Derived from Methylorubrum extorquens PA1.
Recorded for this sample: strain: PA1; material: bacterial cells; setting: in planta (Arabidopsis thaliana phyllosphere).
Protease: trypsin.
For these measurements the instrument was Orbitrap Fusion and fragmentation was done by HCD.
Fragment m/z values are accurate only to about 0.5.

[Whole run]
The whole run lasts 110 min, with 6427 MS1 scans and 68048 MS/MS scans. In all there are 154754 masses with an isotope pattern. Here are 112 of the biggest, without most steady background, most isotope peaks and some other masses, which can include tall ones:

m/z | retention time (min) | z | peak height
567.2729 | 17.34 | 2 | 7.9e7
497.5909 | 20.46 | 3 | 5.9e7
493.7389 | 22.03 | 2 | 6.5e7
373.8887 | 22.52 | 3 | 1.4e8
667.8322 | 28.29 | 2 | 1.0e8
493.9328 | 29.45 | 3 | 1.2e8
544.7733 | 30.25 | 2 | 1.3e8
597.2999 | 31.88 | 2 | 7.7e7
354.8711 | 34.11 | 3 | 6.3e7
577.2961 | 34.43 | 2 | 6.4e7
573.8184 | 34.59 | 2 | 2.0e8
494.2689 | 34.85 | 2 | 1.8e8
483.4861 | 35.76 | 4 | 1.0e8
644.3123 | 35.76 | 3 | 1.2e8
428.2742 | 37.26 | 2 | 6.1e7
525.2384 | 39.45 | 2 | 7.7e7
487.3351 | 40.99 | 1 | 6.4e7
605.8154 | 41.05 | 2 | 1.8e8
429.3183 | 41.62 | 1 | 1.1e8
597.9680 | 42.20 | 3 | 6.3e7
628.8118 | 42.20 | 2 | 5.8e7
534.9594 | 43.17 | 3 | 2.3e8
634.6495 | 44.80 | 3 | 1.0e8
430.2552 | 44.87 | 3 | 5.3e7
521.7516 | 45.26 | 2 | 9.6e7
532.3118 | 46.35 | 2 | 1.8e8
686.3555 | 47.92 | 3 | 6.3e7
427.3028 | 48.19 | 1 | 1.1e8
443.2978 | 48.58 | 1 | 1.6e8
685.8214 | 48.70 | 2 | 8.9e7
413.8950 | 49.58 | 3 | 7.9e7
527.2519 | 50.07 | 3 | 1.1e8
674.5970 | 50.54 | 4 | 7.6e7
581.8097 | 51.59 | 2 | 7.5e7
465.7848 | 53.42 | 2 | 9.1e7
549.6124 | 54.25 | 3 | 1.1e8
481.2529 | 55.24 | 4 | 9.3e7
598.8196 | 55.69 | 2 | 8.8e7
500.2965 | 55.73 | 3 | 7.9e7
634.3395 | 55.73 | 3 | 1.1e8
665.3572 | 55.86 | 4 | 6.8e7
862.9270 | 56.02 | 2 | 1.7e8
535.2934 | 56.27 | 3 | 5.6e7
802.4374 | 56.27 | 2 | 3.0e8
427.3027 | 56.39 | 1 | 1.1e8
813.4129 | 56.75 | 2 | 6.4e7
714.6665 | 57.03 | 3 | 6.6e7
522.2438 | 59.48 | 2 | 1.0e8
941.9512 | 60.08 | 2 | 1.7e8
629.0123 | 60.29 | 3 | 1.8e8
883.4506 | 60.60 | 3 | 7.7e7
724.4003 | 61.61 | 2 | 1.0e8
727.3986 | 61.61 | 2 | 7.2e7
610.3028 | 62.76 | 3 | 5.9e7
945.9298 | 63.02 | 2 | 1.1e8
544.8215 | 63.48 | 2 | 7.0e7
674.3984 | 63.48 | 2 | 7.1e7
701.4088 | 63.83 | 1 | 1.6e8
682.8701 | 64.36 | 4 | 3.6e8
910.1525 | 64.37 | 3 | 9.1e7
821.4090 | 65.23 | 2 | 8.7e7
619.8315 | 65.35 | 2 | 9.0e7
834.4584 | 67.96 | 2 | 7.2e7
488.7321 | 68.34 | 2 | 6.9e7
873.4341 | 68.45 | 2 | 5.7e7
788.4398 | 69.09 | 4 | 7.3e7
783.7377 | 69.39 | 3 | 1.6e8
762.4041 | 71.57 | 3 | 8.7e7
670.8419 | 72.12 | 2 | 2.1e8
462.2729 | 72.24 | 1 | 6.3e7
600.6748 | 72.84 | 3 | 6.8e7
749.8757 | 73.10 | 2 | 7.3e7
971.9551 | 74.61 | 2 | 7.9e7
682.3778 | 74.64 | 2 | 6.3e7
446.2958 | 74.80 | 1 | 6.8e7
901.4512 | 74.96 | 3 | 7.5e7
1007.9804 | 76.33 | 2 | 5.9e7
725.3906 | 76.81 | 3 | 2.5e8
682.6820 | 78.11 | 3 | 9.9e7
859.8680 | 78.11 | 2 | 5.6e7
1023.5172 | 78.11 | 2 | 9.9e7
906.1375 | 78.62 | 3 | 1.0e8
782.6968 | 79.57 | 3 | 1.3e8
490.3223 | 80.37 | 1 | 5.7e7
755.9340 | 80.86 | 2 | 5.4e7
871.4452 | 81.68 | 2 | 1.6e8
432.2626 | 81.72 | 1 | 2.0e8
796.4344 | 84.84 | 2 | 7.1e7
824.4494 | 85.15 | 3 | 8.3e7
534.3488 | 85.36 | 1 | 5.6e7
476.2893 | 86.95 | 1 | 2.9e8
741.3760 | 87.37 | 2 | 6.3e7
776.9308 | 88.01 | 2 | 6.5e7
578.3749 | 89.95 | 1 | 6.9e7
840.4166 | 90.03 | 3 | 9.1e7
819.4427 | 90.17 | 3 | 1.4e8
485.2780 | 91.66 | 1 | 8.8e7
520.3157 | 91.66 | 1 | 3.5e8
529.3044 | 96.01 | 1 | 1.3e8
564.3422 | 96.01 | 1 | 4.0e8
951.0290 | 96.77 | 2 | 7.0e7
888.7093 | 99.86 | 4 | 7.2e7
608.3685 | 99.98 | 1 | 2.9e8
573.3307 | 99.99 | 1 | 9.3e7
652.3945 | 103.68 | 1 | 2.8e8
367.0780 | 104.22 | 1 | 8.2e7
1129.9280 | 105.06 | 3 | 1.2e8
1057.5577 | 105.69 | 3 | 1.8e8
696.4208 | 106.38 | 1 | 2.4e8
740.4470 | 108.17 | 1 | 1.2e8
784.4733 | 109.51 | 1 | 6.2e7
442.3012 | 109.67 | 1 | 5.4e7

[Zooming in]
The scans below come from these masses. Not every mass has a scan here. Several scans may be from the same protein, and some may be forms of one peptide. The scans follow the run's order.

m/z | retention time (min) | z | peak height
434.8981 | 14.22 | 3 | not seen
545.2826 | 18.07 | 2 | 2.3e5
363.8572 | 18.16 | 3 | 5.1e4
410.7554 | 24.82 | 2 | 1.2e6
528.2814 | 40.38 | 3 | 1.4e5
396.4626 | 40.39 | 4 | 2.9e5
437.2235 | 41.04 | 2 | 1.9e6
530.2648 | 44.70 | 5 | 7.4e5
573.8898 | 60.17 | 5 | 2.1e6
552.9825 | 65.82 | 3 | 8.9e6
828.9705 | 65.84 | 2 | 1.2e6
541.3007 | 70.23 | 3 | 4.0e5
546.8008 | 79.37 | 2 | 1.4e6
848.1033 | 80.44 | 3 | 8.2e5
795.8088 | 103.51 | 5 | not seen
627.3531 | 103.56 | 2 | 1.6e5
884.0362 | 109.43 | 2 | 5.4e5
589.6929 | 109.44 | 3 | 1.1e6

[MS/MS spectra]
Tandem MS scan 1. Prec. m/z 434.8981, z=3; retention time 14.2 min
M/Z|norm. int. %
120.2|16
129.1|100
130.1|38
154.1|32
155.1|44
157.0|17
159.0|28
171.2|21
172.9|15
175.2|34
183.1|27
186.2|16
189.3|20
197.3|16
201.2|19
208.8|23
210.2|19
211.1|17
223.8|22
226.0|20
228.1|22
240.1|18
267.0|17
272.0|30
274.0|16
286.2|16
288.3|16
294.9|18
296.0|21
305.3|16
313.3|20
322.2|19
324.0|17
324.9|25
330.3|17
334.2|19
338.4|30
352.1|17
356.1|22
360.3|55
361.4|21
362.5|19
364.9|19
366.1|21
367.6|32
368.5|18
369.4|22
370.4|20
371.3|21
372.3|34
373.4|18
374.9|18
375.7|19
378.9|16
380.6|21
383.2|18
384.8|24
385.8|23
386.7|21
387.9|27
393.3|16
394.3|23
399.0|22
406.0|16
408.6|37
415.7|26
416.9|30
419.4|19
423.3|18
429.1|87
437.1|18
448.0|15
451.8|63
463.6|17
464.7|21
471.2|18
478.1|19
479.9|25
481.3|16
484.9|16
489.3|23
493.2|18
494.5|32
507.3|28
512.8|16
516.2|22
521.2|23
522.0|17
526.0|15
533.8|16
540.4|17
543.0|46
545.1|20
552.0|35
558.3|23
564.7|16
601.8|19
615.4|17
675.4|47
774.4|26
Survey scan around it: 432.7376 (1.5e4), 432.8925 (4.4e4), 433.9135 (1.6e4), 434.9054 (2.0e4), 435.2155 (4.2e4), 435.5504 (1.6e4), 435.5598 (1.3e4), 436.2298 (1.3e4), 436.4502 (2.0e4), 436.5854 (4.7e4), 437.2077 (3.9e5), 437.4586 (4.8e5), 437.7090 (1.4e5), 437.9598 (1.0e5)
Proposed peptide: EAAEKVWEKGR, 99%
Assigned peaks:
| m/z | ion |
|---|---|
| 175.2 | y1 |
| 360.3 | y3 |
| 489.3 | y4 |
| 675.4 | y5 |
| 338.4 | y5++ |
| 774.4 | y6 |
| 387.9 | y6++ |
| 451.8 | y7++ |
| 552.0 | y9++ |
| 201.2 | b2 |
| 183.1 | b2-H2O |
| 383.2 | b4-H2O |
| 429.1 | p-H2O+++ |
| 159.0 | imm(W) |

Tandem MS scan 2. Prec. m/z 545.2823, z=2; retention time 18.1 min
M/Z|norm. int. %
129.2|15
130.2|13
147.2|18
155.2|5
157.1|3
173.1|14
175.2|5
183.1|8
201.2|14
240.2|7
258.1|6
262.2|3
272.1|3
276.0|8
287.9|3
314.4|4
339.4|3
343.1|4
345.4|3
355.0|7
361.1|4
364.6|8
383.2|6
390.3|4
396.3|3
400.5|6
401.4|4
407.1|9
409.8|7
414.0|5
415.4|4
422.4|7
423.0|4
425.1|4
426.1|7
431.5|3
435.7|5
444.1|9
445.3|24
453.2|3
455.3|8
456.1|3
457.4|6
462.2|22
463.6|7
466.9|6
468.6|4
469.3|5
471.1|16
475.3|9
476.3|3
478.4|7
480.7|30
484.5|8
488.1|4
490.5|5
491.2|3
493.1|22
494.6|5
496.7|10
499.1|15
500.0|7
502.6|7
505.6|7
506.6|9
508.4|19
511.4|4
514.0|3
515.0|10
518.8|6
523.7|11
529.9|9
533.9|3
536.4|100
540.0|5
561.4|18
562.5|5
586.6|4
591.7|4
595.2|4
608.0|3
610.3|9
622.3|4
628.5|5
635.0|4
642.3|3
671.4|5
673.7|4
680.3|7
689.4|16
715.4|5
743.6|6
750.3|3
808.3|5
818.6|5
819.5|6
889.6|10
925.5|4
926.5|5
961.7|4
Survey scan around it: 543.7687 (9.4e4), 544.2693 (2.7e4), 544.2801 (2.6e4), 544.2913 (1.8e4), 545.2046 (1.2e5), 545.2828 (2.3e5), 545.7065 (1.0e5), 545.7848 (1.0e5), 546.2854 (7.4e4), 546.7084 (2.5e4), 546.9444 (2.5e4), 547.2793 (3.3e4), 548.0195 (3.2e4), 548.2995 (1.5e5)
Against scan 1, the neutral mass is about 213.12 Da lighter. The peaks in common include that scan's b2. Moved by the same mass: scan 1's y3 to 147.2 (y1 here), y5 to 462.2 (y3 here), y6 to 561.4 (y4 here).
Proposed peptide: EAAEKVWEK, 99%
Assigned peaks:
| m/z | ion |
|---|---|
| 147.2 | y1 |
| 462.2 | y3 |
| 561.4 | y4 |
| 689.4 | y5 |
| 889.6 | y7 |
| 480.7 | y8++ |
| 201.2 | b2 |
| 129.2 | y1-H2O |
| 671.4 | y5-H2O |
| 183.1 | b2-H2O |
| 511.4 | b5-H2O |
| 610.3 | b6-H2O |
| 925.5 | b8-H2O |
| 926.5 | b8-NH3 |
| 173.1 | a2 |
| 445.3 | y3-NH3 or y7++ |
| 536.4 | p-H2O++ |
| 562.5 | y4 isotope |

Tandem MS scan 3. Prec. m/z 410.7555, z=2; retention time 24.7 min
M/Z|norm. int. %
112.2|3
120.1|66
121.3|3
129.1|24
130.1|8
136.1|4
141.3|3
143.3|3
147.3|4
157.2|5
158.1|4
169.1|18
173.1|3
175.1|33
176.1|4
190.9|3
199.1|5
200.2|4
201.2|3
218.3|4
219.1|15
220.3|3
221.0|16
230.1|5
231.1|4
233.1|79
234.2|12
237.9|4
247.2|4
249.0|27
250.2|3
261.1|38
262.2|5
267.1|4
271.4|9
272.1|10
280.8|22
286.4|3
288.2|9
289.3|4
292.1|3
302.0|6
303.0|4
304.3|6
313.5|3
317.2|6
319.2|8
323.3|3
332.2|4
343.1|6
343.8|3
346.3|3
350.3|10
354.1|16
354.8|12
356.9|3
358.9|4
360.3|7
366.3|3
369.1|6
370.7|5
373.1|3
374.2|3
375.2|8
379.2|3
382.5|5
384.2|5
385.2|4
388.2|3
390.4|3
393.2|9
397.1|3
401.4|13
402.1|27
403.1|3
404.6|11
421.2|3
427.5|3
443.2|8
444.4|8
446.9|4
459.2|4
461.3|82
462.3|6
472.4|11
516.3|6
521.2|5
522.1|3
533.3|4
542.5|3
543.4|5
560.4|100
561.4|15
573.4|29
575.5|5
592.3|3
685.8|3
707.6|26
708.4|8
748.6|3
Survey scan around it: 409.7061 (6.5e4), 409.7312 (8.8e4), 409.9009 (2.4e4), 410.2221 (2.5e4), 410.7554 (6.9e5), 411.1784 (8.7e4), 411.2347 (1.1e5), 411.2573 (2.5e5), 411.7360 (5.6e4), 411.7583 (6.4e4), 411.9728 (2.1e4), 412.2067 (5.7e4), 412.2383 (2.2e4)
Proposed peptide: IFLSKGR, 95%
Assigned peaks:
| m/z | ion |
|---|---|
| 175.1 | y1 |
| 360.3 | y3 |
| 560.4 | y5 |
| 280.8 | y5++ |
| 707.6 | y6 |
| 261.1 | b2 |
| 461.3 | b4 |
| 233.1 | a2 |
| 346.3 | a3 |
| 120.1 | imm(F) |
| 462.3 | b4 isotope |
| 561.4 | y5 isotope |
| 708.4 | y6 isotope |

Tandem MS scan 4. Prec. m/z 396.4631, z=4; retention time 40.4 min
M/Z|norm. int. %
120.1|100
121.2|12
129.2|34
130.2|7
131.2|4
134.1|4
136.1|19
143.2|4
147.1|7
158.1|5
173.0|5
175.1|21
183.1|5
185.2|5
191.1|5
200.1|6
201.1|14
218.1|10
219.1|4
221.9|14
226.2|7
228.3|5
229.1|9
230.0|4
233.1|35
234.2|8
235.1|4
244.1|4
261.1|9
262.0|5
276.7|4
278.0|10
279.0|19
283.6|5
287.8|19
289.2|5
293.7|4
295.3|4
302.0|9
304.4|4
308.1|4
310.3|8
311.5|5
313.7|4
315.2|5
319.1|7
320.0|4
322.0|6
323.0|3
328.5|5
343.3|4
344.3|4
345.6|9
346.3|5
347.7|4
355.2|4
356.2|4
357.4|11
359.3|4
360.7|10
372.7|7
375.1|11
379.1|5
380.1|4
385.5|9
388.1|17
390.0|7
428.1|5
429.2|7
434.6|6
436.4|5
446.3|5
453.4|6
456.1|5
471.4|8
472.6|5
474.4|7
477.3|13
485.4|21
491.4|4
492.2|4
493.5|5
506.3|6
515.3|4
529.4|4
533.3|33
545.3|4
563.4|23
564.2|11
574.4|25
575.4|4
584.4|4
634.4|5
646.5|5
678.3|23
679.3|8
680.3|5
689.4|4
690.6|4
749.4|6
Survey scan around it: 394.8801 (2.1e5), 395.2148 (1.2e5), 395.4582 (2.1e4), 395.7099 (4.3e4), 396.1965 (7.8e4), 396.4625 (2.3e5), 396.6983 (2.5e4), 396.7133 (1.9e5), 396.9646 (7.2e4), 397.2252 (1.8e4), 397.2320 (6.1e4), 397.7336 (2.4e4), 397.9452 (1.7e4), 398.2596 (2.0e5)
Proposed peptide: FIDKVGAYDPMKAK, 99%
Assigned peaks:
| m/z | ion |
|---|---|
| 147.1 | y1 |
| 218.1 | y2 |
| 346.3 | y3 |
| 477.3 | y4 |
| 574.4 | y5 |
| 287.8 | y5++ |
| 689.4 | y6 |
| 360.7 | y10+++ |
| 261.1 | b2 |
| 129.2 | y1-H2O |
| 201.1 | y2-NH3 |
| 357.4 | b7-H2O++ |
| 233.1 | a2 |
| 120.1 | imm(F) |
| 136.1 | imm(Y) |
| 575.4 | y5 isotope |

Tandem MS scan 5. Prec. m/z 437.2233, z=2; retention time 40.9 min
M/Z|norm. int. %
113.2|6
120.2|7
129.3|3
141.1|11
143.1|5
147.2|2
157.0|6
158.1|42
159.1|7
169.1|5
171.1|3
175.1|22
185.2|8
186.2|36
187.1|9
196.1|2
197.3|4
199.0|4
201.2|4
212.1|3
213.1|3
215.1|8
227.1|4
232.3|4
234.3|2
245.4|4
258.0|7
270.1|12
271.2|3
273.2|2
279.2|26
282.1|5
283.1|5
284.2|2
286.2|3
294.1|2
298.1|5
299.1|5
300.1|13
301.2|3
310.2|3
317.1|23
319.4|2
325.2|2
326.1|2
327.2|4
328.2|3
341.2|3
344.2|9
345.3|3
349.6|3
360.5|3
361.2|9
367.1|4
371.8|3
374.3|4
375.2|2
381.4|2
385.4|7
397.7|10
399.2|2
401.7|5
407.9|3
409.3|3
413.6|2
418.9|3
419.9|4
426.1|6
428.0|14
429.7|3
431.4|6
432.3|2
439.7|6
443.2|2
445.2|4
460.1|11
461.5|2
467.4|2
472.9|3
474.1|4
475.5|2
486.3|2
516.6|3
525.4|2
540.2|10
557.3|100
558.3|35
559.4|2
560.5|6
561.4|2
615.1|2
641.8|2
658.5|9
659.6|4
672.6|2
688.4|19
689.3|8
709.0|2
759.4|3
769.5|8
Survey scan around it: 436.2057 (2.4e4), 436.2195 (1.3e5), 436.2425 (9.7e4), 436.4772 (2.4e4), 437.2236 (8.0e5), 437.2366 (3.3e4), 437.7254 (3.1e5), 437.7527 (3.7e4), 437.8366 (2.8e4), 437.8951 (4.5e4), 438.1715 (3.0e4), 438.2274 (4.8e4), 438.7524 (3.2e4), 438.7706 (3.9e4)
Proposed peptide: NAMPVWR, 99%
Assigned peaks:
| m/z | ion |
|---|---|
| 175.1 | y1 |
| 361.2 | y2 |
| 557.3 | y4 |
| 279.2 | y4++ |
| 688.4 | y5 |
| 759.4 | y6 |
| 186.2 | b2 |
| 317.1 | b3 |
| 344.2 | y2-NH3 |
| 443.2 | y3-NH3 |
| 540.2 | y4-NH3 |
| 169.1 | b2-NH3 |
| 299.1 | b3-H2O |
| 300.1 | b3-NH3 |
| 158.1 | a2 |
| 558.3 | y4 isotope |
| 689.3 | y5 isotope |

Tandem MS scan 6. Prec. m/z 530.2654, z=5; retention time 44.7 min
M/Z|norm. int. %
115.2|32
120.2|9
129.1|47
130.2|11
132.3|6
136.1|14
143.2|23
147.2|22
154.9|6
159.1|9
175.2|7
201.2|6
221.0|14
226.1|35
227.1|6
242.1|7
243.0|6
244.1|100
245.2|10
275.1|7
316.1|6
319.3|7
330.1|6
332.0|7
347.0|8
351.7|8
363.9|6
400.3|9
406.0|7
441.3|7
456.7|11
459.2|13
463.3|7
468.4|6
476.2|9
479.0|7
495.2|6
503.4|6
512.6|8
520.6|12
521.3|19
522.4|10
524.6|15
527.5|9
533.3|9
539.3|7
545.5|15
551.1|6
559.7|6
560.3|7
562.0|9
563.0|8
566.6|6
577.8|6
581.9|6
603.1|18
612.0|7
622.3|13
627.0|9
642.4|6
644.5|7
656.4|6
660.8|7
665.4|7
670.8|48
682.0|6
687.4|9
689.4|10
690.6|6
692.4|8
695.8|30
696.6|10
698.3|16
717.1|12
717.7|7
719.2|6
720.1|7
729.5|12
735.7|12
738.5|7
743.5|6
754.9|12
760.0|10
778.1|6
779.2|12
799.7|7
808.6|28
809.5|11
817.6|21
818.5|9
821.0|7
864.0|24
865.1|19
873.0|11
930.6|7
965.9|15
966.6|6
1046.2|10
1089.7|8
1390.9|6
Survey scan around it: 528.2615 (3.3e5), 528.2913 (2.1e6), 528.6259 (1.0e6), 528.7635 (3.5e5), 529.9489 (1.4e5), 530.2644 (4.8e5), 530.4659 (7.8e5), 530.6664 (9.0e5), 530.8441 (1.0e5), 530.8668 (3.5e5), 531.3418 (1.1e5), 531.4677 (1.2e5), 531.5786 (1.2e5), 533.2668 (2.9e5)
Proposed peptide: unassigned

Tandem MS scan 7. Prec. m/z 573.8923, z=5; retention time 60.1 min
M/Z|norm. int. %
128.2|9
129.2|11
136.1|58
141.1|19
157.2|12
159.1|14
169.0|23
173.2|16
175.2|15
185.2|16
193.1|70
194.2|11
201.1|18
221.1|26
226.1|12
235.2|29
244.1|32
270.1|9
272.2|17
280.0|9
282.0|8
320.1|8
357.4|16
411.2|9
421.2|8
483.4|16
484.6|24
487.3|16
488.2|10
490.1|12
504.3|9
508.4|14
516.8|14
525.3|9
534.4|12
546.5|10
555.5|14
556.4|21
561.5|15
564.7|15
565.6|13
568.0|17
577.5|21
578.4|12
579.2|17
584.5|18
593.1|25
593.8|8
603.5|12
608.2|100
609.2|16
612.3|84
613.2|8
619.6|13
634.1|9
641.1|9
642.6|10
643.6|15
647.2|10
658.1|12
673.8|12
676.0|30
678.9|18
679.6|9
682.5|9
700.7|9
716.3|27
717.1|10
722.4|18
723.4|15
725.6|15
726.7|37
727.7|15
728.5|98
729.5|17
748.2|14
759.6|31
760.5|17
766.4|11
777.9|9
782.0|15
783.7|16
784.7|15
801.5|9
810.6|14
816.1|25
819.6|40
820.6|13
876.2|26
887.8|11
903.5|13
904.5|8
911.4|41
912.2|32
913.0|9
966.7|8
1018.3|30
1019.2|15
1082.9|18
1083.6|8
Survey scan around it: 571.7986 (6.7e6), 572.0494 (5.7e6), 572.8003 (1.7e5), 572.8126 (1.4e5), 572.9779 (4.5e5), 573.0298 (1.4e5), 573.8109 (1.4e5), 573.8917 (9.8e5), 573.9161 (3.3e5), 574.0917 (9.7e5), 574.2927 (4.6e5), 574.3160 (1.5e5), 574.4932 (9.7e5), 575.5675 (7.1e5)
Proposed peptide: GYVTPALENVALWHERDISHSSVER, 99%
Assigned peaks:
| m/z | ion |
|---|---|
| 175.2 | y1 |
| 490.1 | y4 |
| 577.5 | y5 |
| 801.5 | y7 |
| 726.7 | y12++ |
| 819.6 | y13++ |
| 876.2 | y14++ |
| 911.4 | y15++ |
| 608.2 | y15+++ |
| 1018.3 | y17++ |
| 221.1 | b2 |
| 320.1 | b3 |
| 421.2 | b4 |
| 193.1 | a2 |
| 136.1 | imm(Y) |
| 159.1 | imm(W) |

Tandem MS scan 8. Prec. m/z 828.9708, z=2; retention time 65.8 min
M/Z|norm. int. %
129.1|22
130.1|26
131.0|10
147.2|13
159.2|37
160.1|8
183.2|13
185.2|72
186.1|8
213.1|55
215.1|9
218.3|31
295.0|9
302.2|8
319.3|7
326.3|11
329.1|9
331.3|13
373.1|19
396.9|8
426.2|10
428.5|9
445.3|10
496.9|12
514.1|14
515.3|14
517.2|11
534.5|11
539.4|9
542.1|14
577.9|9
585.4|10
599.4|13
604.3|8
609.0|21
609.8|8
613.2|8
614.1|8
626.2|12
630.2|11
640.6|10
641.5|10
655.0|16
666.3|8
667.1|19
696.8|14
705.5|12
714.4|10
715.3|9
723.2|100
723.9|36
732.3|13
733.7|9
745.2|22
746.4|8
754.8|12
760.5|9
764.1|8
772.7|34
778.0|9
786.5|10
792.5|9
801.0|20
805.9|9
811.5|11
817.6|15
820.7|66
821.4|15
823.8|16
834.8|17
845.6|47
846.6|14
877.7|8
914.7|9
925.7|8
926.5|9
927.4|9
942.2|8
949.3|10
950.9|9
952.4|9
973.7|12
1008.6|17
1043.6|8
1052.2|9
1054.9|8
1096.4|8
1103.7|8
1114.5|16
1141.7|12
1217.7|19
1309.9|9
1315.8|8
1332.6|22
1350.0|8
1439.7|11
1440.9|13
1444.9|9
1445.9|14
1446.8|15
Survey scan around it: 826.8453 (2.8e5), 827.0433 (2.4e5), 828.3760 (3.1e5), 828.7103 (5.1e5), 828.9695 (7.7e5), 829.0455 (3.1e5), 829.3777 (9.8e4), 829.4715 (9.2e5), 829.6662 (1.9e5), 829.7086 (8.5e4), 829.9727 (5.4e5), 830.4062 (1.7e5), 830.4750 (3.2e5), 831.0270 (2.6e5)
Proposed peptide: IVLDNEKIQSWLAK, 99%
Assigned peaks:
| m/z | ion |
|---|---|
| 147.2 | y1 |
| 218.3 | y2 |
| 331.3 | y3 |
| 604.3 | y5 |
| 732.3 | y6 |
| 845.6 | y7 |
| 973.7 | y8 |
| 609.0 | y10++ |
| 1444.9 | y12 |
| 723.2 | y12++ |
| 772.7 | y13++ |
| 213.1 | b2 |
| 326.3 | b3 |
| 925.7 | b8 |
| 1439.7 | b12 |
| 129.1 | y1-H2O |
| 130.1 | y1-NH3 |
| 185.2 | a2 |
| 159.2 | imm(W) |
| 846.6 | y7 isotope |

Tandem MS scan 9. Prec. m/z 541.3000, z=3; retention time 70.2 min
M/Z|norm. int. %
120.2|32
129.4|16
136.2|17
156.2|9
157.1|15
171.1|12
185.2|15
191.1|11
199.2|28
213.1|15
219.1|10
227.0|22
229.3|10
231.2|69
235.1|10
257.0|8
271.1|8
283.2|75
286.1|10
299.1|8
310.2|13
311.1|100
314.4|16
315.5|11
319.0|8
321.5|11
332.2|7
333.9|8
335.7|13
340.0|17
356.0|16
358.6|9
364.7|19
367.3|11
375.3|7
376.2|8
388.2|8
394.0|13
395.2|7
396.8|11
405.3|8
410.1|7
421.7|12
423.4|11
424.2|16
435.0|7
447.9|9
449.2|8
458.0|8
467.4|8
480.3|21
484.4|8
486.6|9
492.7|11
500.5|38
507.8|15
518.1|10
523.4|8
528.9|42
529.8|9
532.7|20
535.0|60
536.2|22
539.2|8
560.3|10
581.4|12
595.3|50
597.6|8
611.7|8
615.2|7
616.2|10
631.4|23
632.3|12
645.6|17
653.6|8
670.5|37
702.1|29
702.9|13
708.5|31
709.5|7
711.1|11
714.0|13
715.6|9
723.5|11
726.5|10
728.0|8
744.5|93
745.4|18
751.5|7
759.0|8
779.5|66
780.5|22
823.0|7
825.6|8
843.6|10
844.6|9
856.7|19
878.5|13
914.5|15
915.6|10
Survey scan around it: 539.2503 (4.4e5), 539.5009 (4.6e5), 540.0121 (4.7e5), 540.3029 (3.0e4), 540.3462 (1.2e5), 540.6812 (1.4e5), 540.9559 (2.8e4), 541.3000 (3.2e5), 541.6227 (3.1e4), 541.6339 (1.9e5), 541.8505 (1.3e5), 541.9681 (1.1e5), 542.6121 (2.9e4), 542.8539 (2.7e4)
Proposed peptide: KFEPELVAIDGLYK, 99%
Assigned peaks:
| m/z | ion |
|---|---|
| 310.2 | y2 |
| 423.4 | y3 |
| 480.3 | y4 |
| 595.3 | y5 |
| 708.5 | y6 |
| 779.5 | y7 |
| 631.4 | b5 |
| 744.5 | b6 |
| 914.5 | b8 |
| 458.0 | b8++ |
| 484.4 | b4-H2O |
| 726.5 | b6-H2O |
| 825.6 | b7-H2O |
| 120.2 | imm(F) |
| 136.2 | imm(Y) |
| 632.3 | b5 isotope |
| 709.5 | y6 isotope |
| 745.4 | b6 isotope |
| 780.5 | y7 isotope |
| 915.6 | b8 isotope |

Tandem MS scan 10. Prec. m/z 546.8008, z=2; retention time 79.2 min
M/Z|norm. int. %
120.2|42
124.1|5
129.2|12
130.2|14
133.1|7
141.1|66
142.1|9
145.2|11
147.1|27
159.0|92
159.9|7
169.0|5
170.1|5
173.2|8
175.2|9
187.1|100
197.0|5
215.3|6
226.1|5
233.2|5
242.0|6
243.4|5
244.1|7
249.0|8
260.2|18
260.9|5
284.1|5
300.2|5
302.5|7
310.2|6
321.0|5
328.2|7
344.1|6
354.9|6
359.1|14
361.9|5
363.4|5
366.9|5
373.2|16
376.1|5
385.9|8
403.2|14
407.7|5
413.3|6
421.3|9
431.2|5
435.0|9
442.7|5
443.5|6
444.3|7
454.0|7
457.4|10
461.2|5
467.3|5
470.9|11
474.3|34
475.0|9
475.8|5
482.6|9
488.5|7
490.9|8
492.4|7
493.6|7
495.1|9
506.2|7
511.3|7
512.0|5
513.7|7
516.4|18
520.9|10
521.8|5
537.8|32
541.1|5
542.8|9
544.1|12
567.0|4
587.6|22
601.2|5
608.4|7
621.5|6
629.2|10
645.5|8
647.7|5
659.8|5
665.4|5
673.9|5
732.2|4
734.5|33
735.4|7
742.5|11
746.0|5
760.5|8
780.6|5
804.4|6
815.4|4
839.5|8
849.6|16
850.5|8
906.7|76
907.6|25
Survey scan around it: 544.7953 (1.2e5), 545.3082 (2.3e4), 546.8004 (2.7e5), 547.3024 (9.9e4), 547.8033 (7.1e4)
Proposed peptide: GEGDFLTLLK, 99%
Assigned peaks:
| m/z | ion |
|---|---|
| 147.1 | y1 |
| 260.2 | y2 |
| 373.2 | y3 |
| 474.3 | y4 |
| 734.5 | y6 |
| 849.6 | y7 |
| 906.7 | y8 |
| 187.1 | b2 |
| 244.1 | b3 |
| 359.1 | b4 |
| 506.2 | b5 |
| 129.2 | y1-H2O |
| 130.2 | y1-NH3 |
| 169.0 | b2-H2O |
| 226.1 | b3-H2O |
| 601.2 | b6-H2O |
| 815.4 | b8-H2O |
| 159.0 | a2 |
| 537.8 | p-H2O++ |
| 120.2 | imm(F) |
| 735.4 | y6 isotope |
| 850.5 | y7 isotope |
| 907.6 | y8 isotope |

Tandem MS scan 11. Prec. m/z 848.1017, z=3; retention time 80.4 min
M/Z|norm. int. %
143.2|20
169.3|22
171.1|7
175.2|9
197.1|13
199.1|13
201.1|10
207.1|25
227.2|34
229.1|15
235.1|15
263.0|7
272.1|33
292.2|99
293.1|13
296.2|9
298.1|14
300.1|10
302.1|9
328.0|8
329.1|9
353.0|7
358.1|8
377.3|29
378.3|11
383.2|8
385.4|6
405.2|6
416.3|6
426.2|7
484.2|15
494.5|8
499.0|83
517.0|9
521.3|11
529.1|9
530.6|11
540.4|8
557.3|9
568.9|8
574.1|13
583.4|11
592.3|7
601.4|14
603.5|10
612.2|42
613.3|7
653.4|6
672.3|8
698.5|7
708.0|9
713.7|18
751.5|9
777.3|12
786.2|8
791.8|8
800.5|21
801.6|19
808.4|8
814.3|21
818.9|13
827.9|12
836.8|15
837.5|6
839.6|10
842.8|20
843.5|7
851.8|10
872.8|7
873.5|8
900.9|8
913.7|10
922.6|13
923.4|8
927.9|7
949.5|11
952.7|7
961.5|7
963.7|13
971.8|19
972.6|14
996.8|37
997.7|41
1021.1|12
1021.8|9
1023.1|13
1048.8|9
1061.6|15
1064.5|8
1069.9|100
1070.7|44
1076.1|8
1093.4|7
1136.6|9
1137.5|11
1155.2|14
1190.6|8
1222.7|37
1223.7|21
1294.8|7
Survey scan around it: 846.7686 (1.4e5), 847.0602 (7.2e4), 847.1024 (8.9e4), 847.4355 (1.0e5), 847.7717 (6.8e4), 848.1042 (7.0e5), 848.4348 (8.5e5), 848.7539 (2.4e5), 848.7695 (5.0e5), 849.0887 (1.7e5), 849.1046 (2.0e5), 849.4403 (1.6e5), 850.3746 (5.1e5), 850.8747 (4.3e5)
Proposed peptide: VEEYVAEQMGLAPEPVSTQVIPR, 99%
Assigned peaks:
| m/z | ion |
|---|---|
| 175.2 | y1 |
| 272.1 | y2 |
| 385.4 | y3 |
| 484.2 | y4 |
| 612.2 | y5 |
| 800.5 | y7 |
| 996.8 | y9 |
| 499.0 | y9++ |
| 1222.7 | y11 |
| 1093.4 | y20++ |
| 229.1 | b2 |
| 358.1 | b3 |
| 521.3 | b4 |
| 1136.6 | b10 |
| 1021.1 | b19-H2O++ |
| 201.1 | a2 |
| 592.3 | a5 |
| 613.3 | y5 isotope |
| 1223.7 | y11 isotope |

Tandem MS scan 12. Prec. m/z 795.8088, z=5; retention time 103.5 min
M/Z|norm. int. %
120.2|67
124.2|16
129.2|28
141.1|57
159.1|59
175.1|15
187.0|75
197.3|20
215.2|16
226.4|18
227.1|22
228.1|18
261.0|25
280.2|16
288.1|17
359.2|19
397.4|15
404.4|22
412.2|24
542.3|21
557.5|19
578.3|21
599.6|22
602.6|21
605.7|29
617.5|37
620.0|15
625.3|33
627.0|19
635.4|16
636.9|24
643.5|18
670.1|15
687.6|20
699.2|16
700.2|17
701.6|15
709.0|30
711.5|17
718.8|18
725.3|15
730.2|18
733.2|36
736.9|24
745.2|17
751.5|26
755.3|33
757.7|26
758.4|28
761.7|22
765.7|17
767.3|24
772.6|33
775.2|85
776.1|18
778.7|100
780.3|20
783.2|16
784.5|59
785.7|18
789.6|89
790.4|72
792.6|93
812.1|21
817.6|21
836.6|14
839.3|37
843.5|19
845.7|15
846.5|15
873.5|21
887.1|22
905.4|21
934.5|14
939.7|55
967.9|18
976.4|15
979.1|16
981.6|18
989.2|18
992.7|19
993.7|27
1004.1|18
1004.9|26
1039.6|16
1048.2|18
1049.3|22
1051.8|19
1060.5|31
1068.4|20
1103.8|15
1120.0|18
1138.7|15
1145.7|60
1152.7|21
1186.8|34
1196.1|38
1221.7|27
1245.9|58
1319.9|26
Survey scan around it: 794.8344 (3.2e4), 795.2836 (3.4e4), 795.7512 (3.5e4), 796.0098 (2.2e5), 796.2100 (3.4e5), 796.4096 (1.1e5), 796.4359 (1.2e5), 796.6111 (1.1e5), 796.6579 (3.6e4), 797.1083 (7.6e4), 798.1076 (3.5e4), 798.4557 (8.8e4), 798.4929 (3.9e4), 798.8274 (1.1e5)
Proposed peptide: GEGDFLTLLKADPEVTAVLKPEQIEEC[Carbamidomethyl]FDLGYHLK, 99%
Assigned peaks:
| m/z | ion |
|---|---|
| 397.4 | y3 |
| 617.5 | y5 |
| 845.7 | y7 |
| 992.7 | y8 |
| 1152.7 | y9 |
| 939.7 | y15++ |
| 1060.5 | y17++ |
| 1196.1 | y20++ |
| 187.0 | b2 |
| 359.2 | b4 |
| 1145.7 | b11 |
| 129.2 | y1-H2O |
| 159.1 | a2 |
| 792.6 | p-H2O^5 |
| 120.2 | imm(F) |

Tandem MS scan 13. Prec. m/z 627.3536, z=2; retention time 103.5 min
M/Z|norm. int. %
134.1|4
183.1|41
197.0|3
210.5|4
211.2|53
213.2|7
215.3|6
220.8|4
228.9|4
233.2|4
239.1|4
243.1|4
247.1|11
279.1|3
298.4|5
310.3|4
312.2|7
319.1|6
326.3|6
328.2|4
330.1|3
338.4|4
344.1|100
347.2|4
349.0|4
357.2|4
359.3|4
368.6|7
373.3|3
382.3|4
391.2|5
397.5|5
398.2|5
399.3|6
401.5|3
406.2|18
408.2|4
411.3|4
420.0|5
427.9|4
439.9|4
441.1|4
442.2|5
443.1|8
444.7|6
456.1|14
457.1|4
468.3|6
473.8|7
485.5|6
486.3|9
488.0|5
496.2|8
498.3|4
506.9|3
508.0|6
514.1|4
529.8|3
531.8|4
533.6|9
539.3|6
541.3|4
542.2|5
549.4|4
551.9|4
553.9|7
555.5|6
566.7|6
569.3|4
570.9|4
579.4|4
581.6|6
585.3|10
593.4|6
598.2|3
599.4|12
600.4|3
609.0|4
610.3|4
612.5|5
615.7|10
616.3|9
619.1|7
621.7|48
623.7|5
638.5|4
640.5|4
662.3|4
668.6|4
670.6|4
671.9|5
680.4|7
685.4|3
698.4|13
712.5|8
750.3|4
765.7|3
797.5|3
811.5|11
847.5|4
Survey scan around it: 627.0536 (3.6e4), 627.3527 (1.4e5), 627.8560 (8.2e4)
Proposed peptide: LEGDAIVLVPLD, 99%
Assigned peaks:
| m/z | ion |
|---|---|
| 134.1 | y1 |
| 247.1 | y2 |
| 344.1 | y3 |
| 243.1 | b2 |
| 486.3 | b5 |
| 599.4 | b6 |
| 698.4 | b7 |
| 811.5 | b8 |
| 680.4 | b7-H2O |
| 600.4 | b6 isotope |

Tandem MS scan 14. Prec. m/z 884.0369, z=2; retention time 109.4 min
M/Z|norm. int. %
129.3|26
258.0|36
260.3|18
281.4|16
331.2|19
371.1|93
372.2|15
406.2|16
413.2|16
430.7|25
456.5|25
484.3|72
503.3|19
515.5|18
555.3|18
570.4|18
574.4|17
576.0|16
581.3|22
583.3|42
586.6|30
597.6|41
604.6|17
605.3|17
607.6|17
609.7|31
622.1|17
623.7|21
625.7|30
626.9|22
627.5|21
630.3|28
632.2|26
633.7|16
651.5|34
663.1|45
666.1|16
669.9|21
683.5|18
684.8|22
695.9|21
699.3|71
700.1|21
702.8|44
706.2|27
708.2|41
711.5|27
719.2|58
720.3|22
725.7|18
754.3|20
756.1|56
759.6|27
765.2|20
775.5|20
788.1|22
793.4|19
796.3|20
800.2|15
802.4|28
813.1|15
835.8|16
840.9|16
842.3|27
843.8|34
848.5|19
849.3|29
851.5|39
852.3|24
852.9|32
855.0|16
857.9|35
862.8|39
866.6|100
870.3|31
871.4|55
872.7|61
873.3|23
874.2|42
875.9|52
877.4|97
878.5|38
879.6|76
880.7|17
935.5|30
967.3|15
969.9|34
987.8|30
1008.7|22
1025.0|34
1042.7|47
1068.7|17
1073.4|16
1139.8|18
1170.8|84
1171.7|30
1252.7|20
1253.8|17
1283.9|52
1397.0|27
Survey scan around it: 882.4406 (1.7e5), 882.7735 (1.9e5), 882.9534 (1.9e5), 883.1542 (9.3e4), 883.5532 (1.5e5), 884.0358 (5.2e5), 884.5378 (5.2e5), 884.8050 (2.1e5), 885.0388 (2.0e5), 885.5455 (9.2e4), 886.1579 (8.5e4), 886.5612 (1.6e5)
Proposed peptide: AADILIKDLDALLAALK, 99%
Assigned peaks:
| m/z | ion |
|---|---|
| 260.3 | y2 |
| 331.2 | y3 |
| 515.5 | y5 |
| 1042.7 | y10 |
| 1170.8 | y11 |
| 1283.9 | y12 |
| 1397.0 | y13 |
| 813.1 | y15++ |
| 258.0 | b3 |
| 371.1 | b4 |
| 484.3 | b5 |
| 597.6 | b6 |
| 725.7 | b7 |
| 1068.7 | b10 |
| 1139.8 | b11 |
| 1252.7 | b12 |
| 719.2 | b14++ |
| 699.3 | y7 or y13++ |
| 372.2 | b4 isotope |
| 1171.7 | y11 isotope |
| 1253.8 | b12 isotope |

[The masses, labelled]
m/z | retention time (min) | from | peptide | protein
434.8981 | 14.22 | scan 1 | EAAEKVWEKGR | purB
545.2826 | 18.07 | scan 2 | EAAEKVWEK | purB
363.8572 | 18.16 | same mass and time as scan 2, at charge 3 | EAAEKVWEK | purB
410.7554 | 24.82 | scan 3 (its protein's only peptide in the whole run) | IFLSKGR | Uncharacterized protein (A0AAX3WFW2) (rests on one peptide)
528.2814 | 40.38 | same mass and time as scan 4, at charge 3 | FIDKVGAYDPMKAK | rpsP
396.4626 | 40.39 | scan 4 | FIDKVGAYDPMKAK | rpsP
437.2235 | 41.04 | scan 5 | NAMPVWR | purB
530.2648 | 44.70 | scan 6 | unlabelled | -
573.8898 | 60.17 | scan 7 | GYVTPALENVALWHERDISHSSVER | purB
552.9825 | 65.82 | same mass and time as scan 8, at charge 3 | IVLDNEKIQSWLAK | rpsP
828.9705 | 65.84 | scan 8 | IVLDNEKIQSWLAK | rpsP
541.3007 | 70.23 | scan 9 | KFEPELVAIDGLYK | minC
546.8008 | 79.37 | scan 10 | GEGDFLTLLK | purB
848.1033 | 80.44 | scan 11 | VEEYVAEQMGLAPEPVSTQVIPR | purB
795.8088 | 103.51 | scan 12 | GEGDFLTLLKADPEVTAVLKPEQIEEC[Carbamidomethyl]FDLGYHLK | purB
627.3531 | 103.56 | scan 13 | LEGDAIVLVPLD | minC
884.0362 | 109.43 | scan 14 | AADILIKDLDALLAALK | purB
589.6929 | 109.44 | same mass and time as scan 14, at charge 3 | AADILIKDLDALLAALK | purB

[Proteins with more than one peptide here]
- Scans 1, 2, 5, 7, 10, 11, 12 and 14: 8 peptides of Adenylosuccinate lyase (purB, A0A2N9AWP9, Methylorubrum extorquens). These scans cover residues 43-53, 112-128, 197-219, 289-313 and 381-422 of its 435 residues.
- Scans 4 and 8: 2 peptides of Small ribosomal subunit protein bS16 (rpsP, A9W0G1, Methylorubrum extorquens). These scans cover residues 33-46 and 52-65 of its 120 residues.
- Scans 9 and 13: 2 peptides of Probable septum site-determining protein MinC (minC, A0A1S1P2R4, Methylorubrum extorquens). These scans cover residues 201-214 and 232-243 of its 243 residues.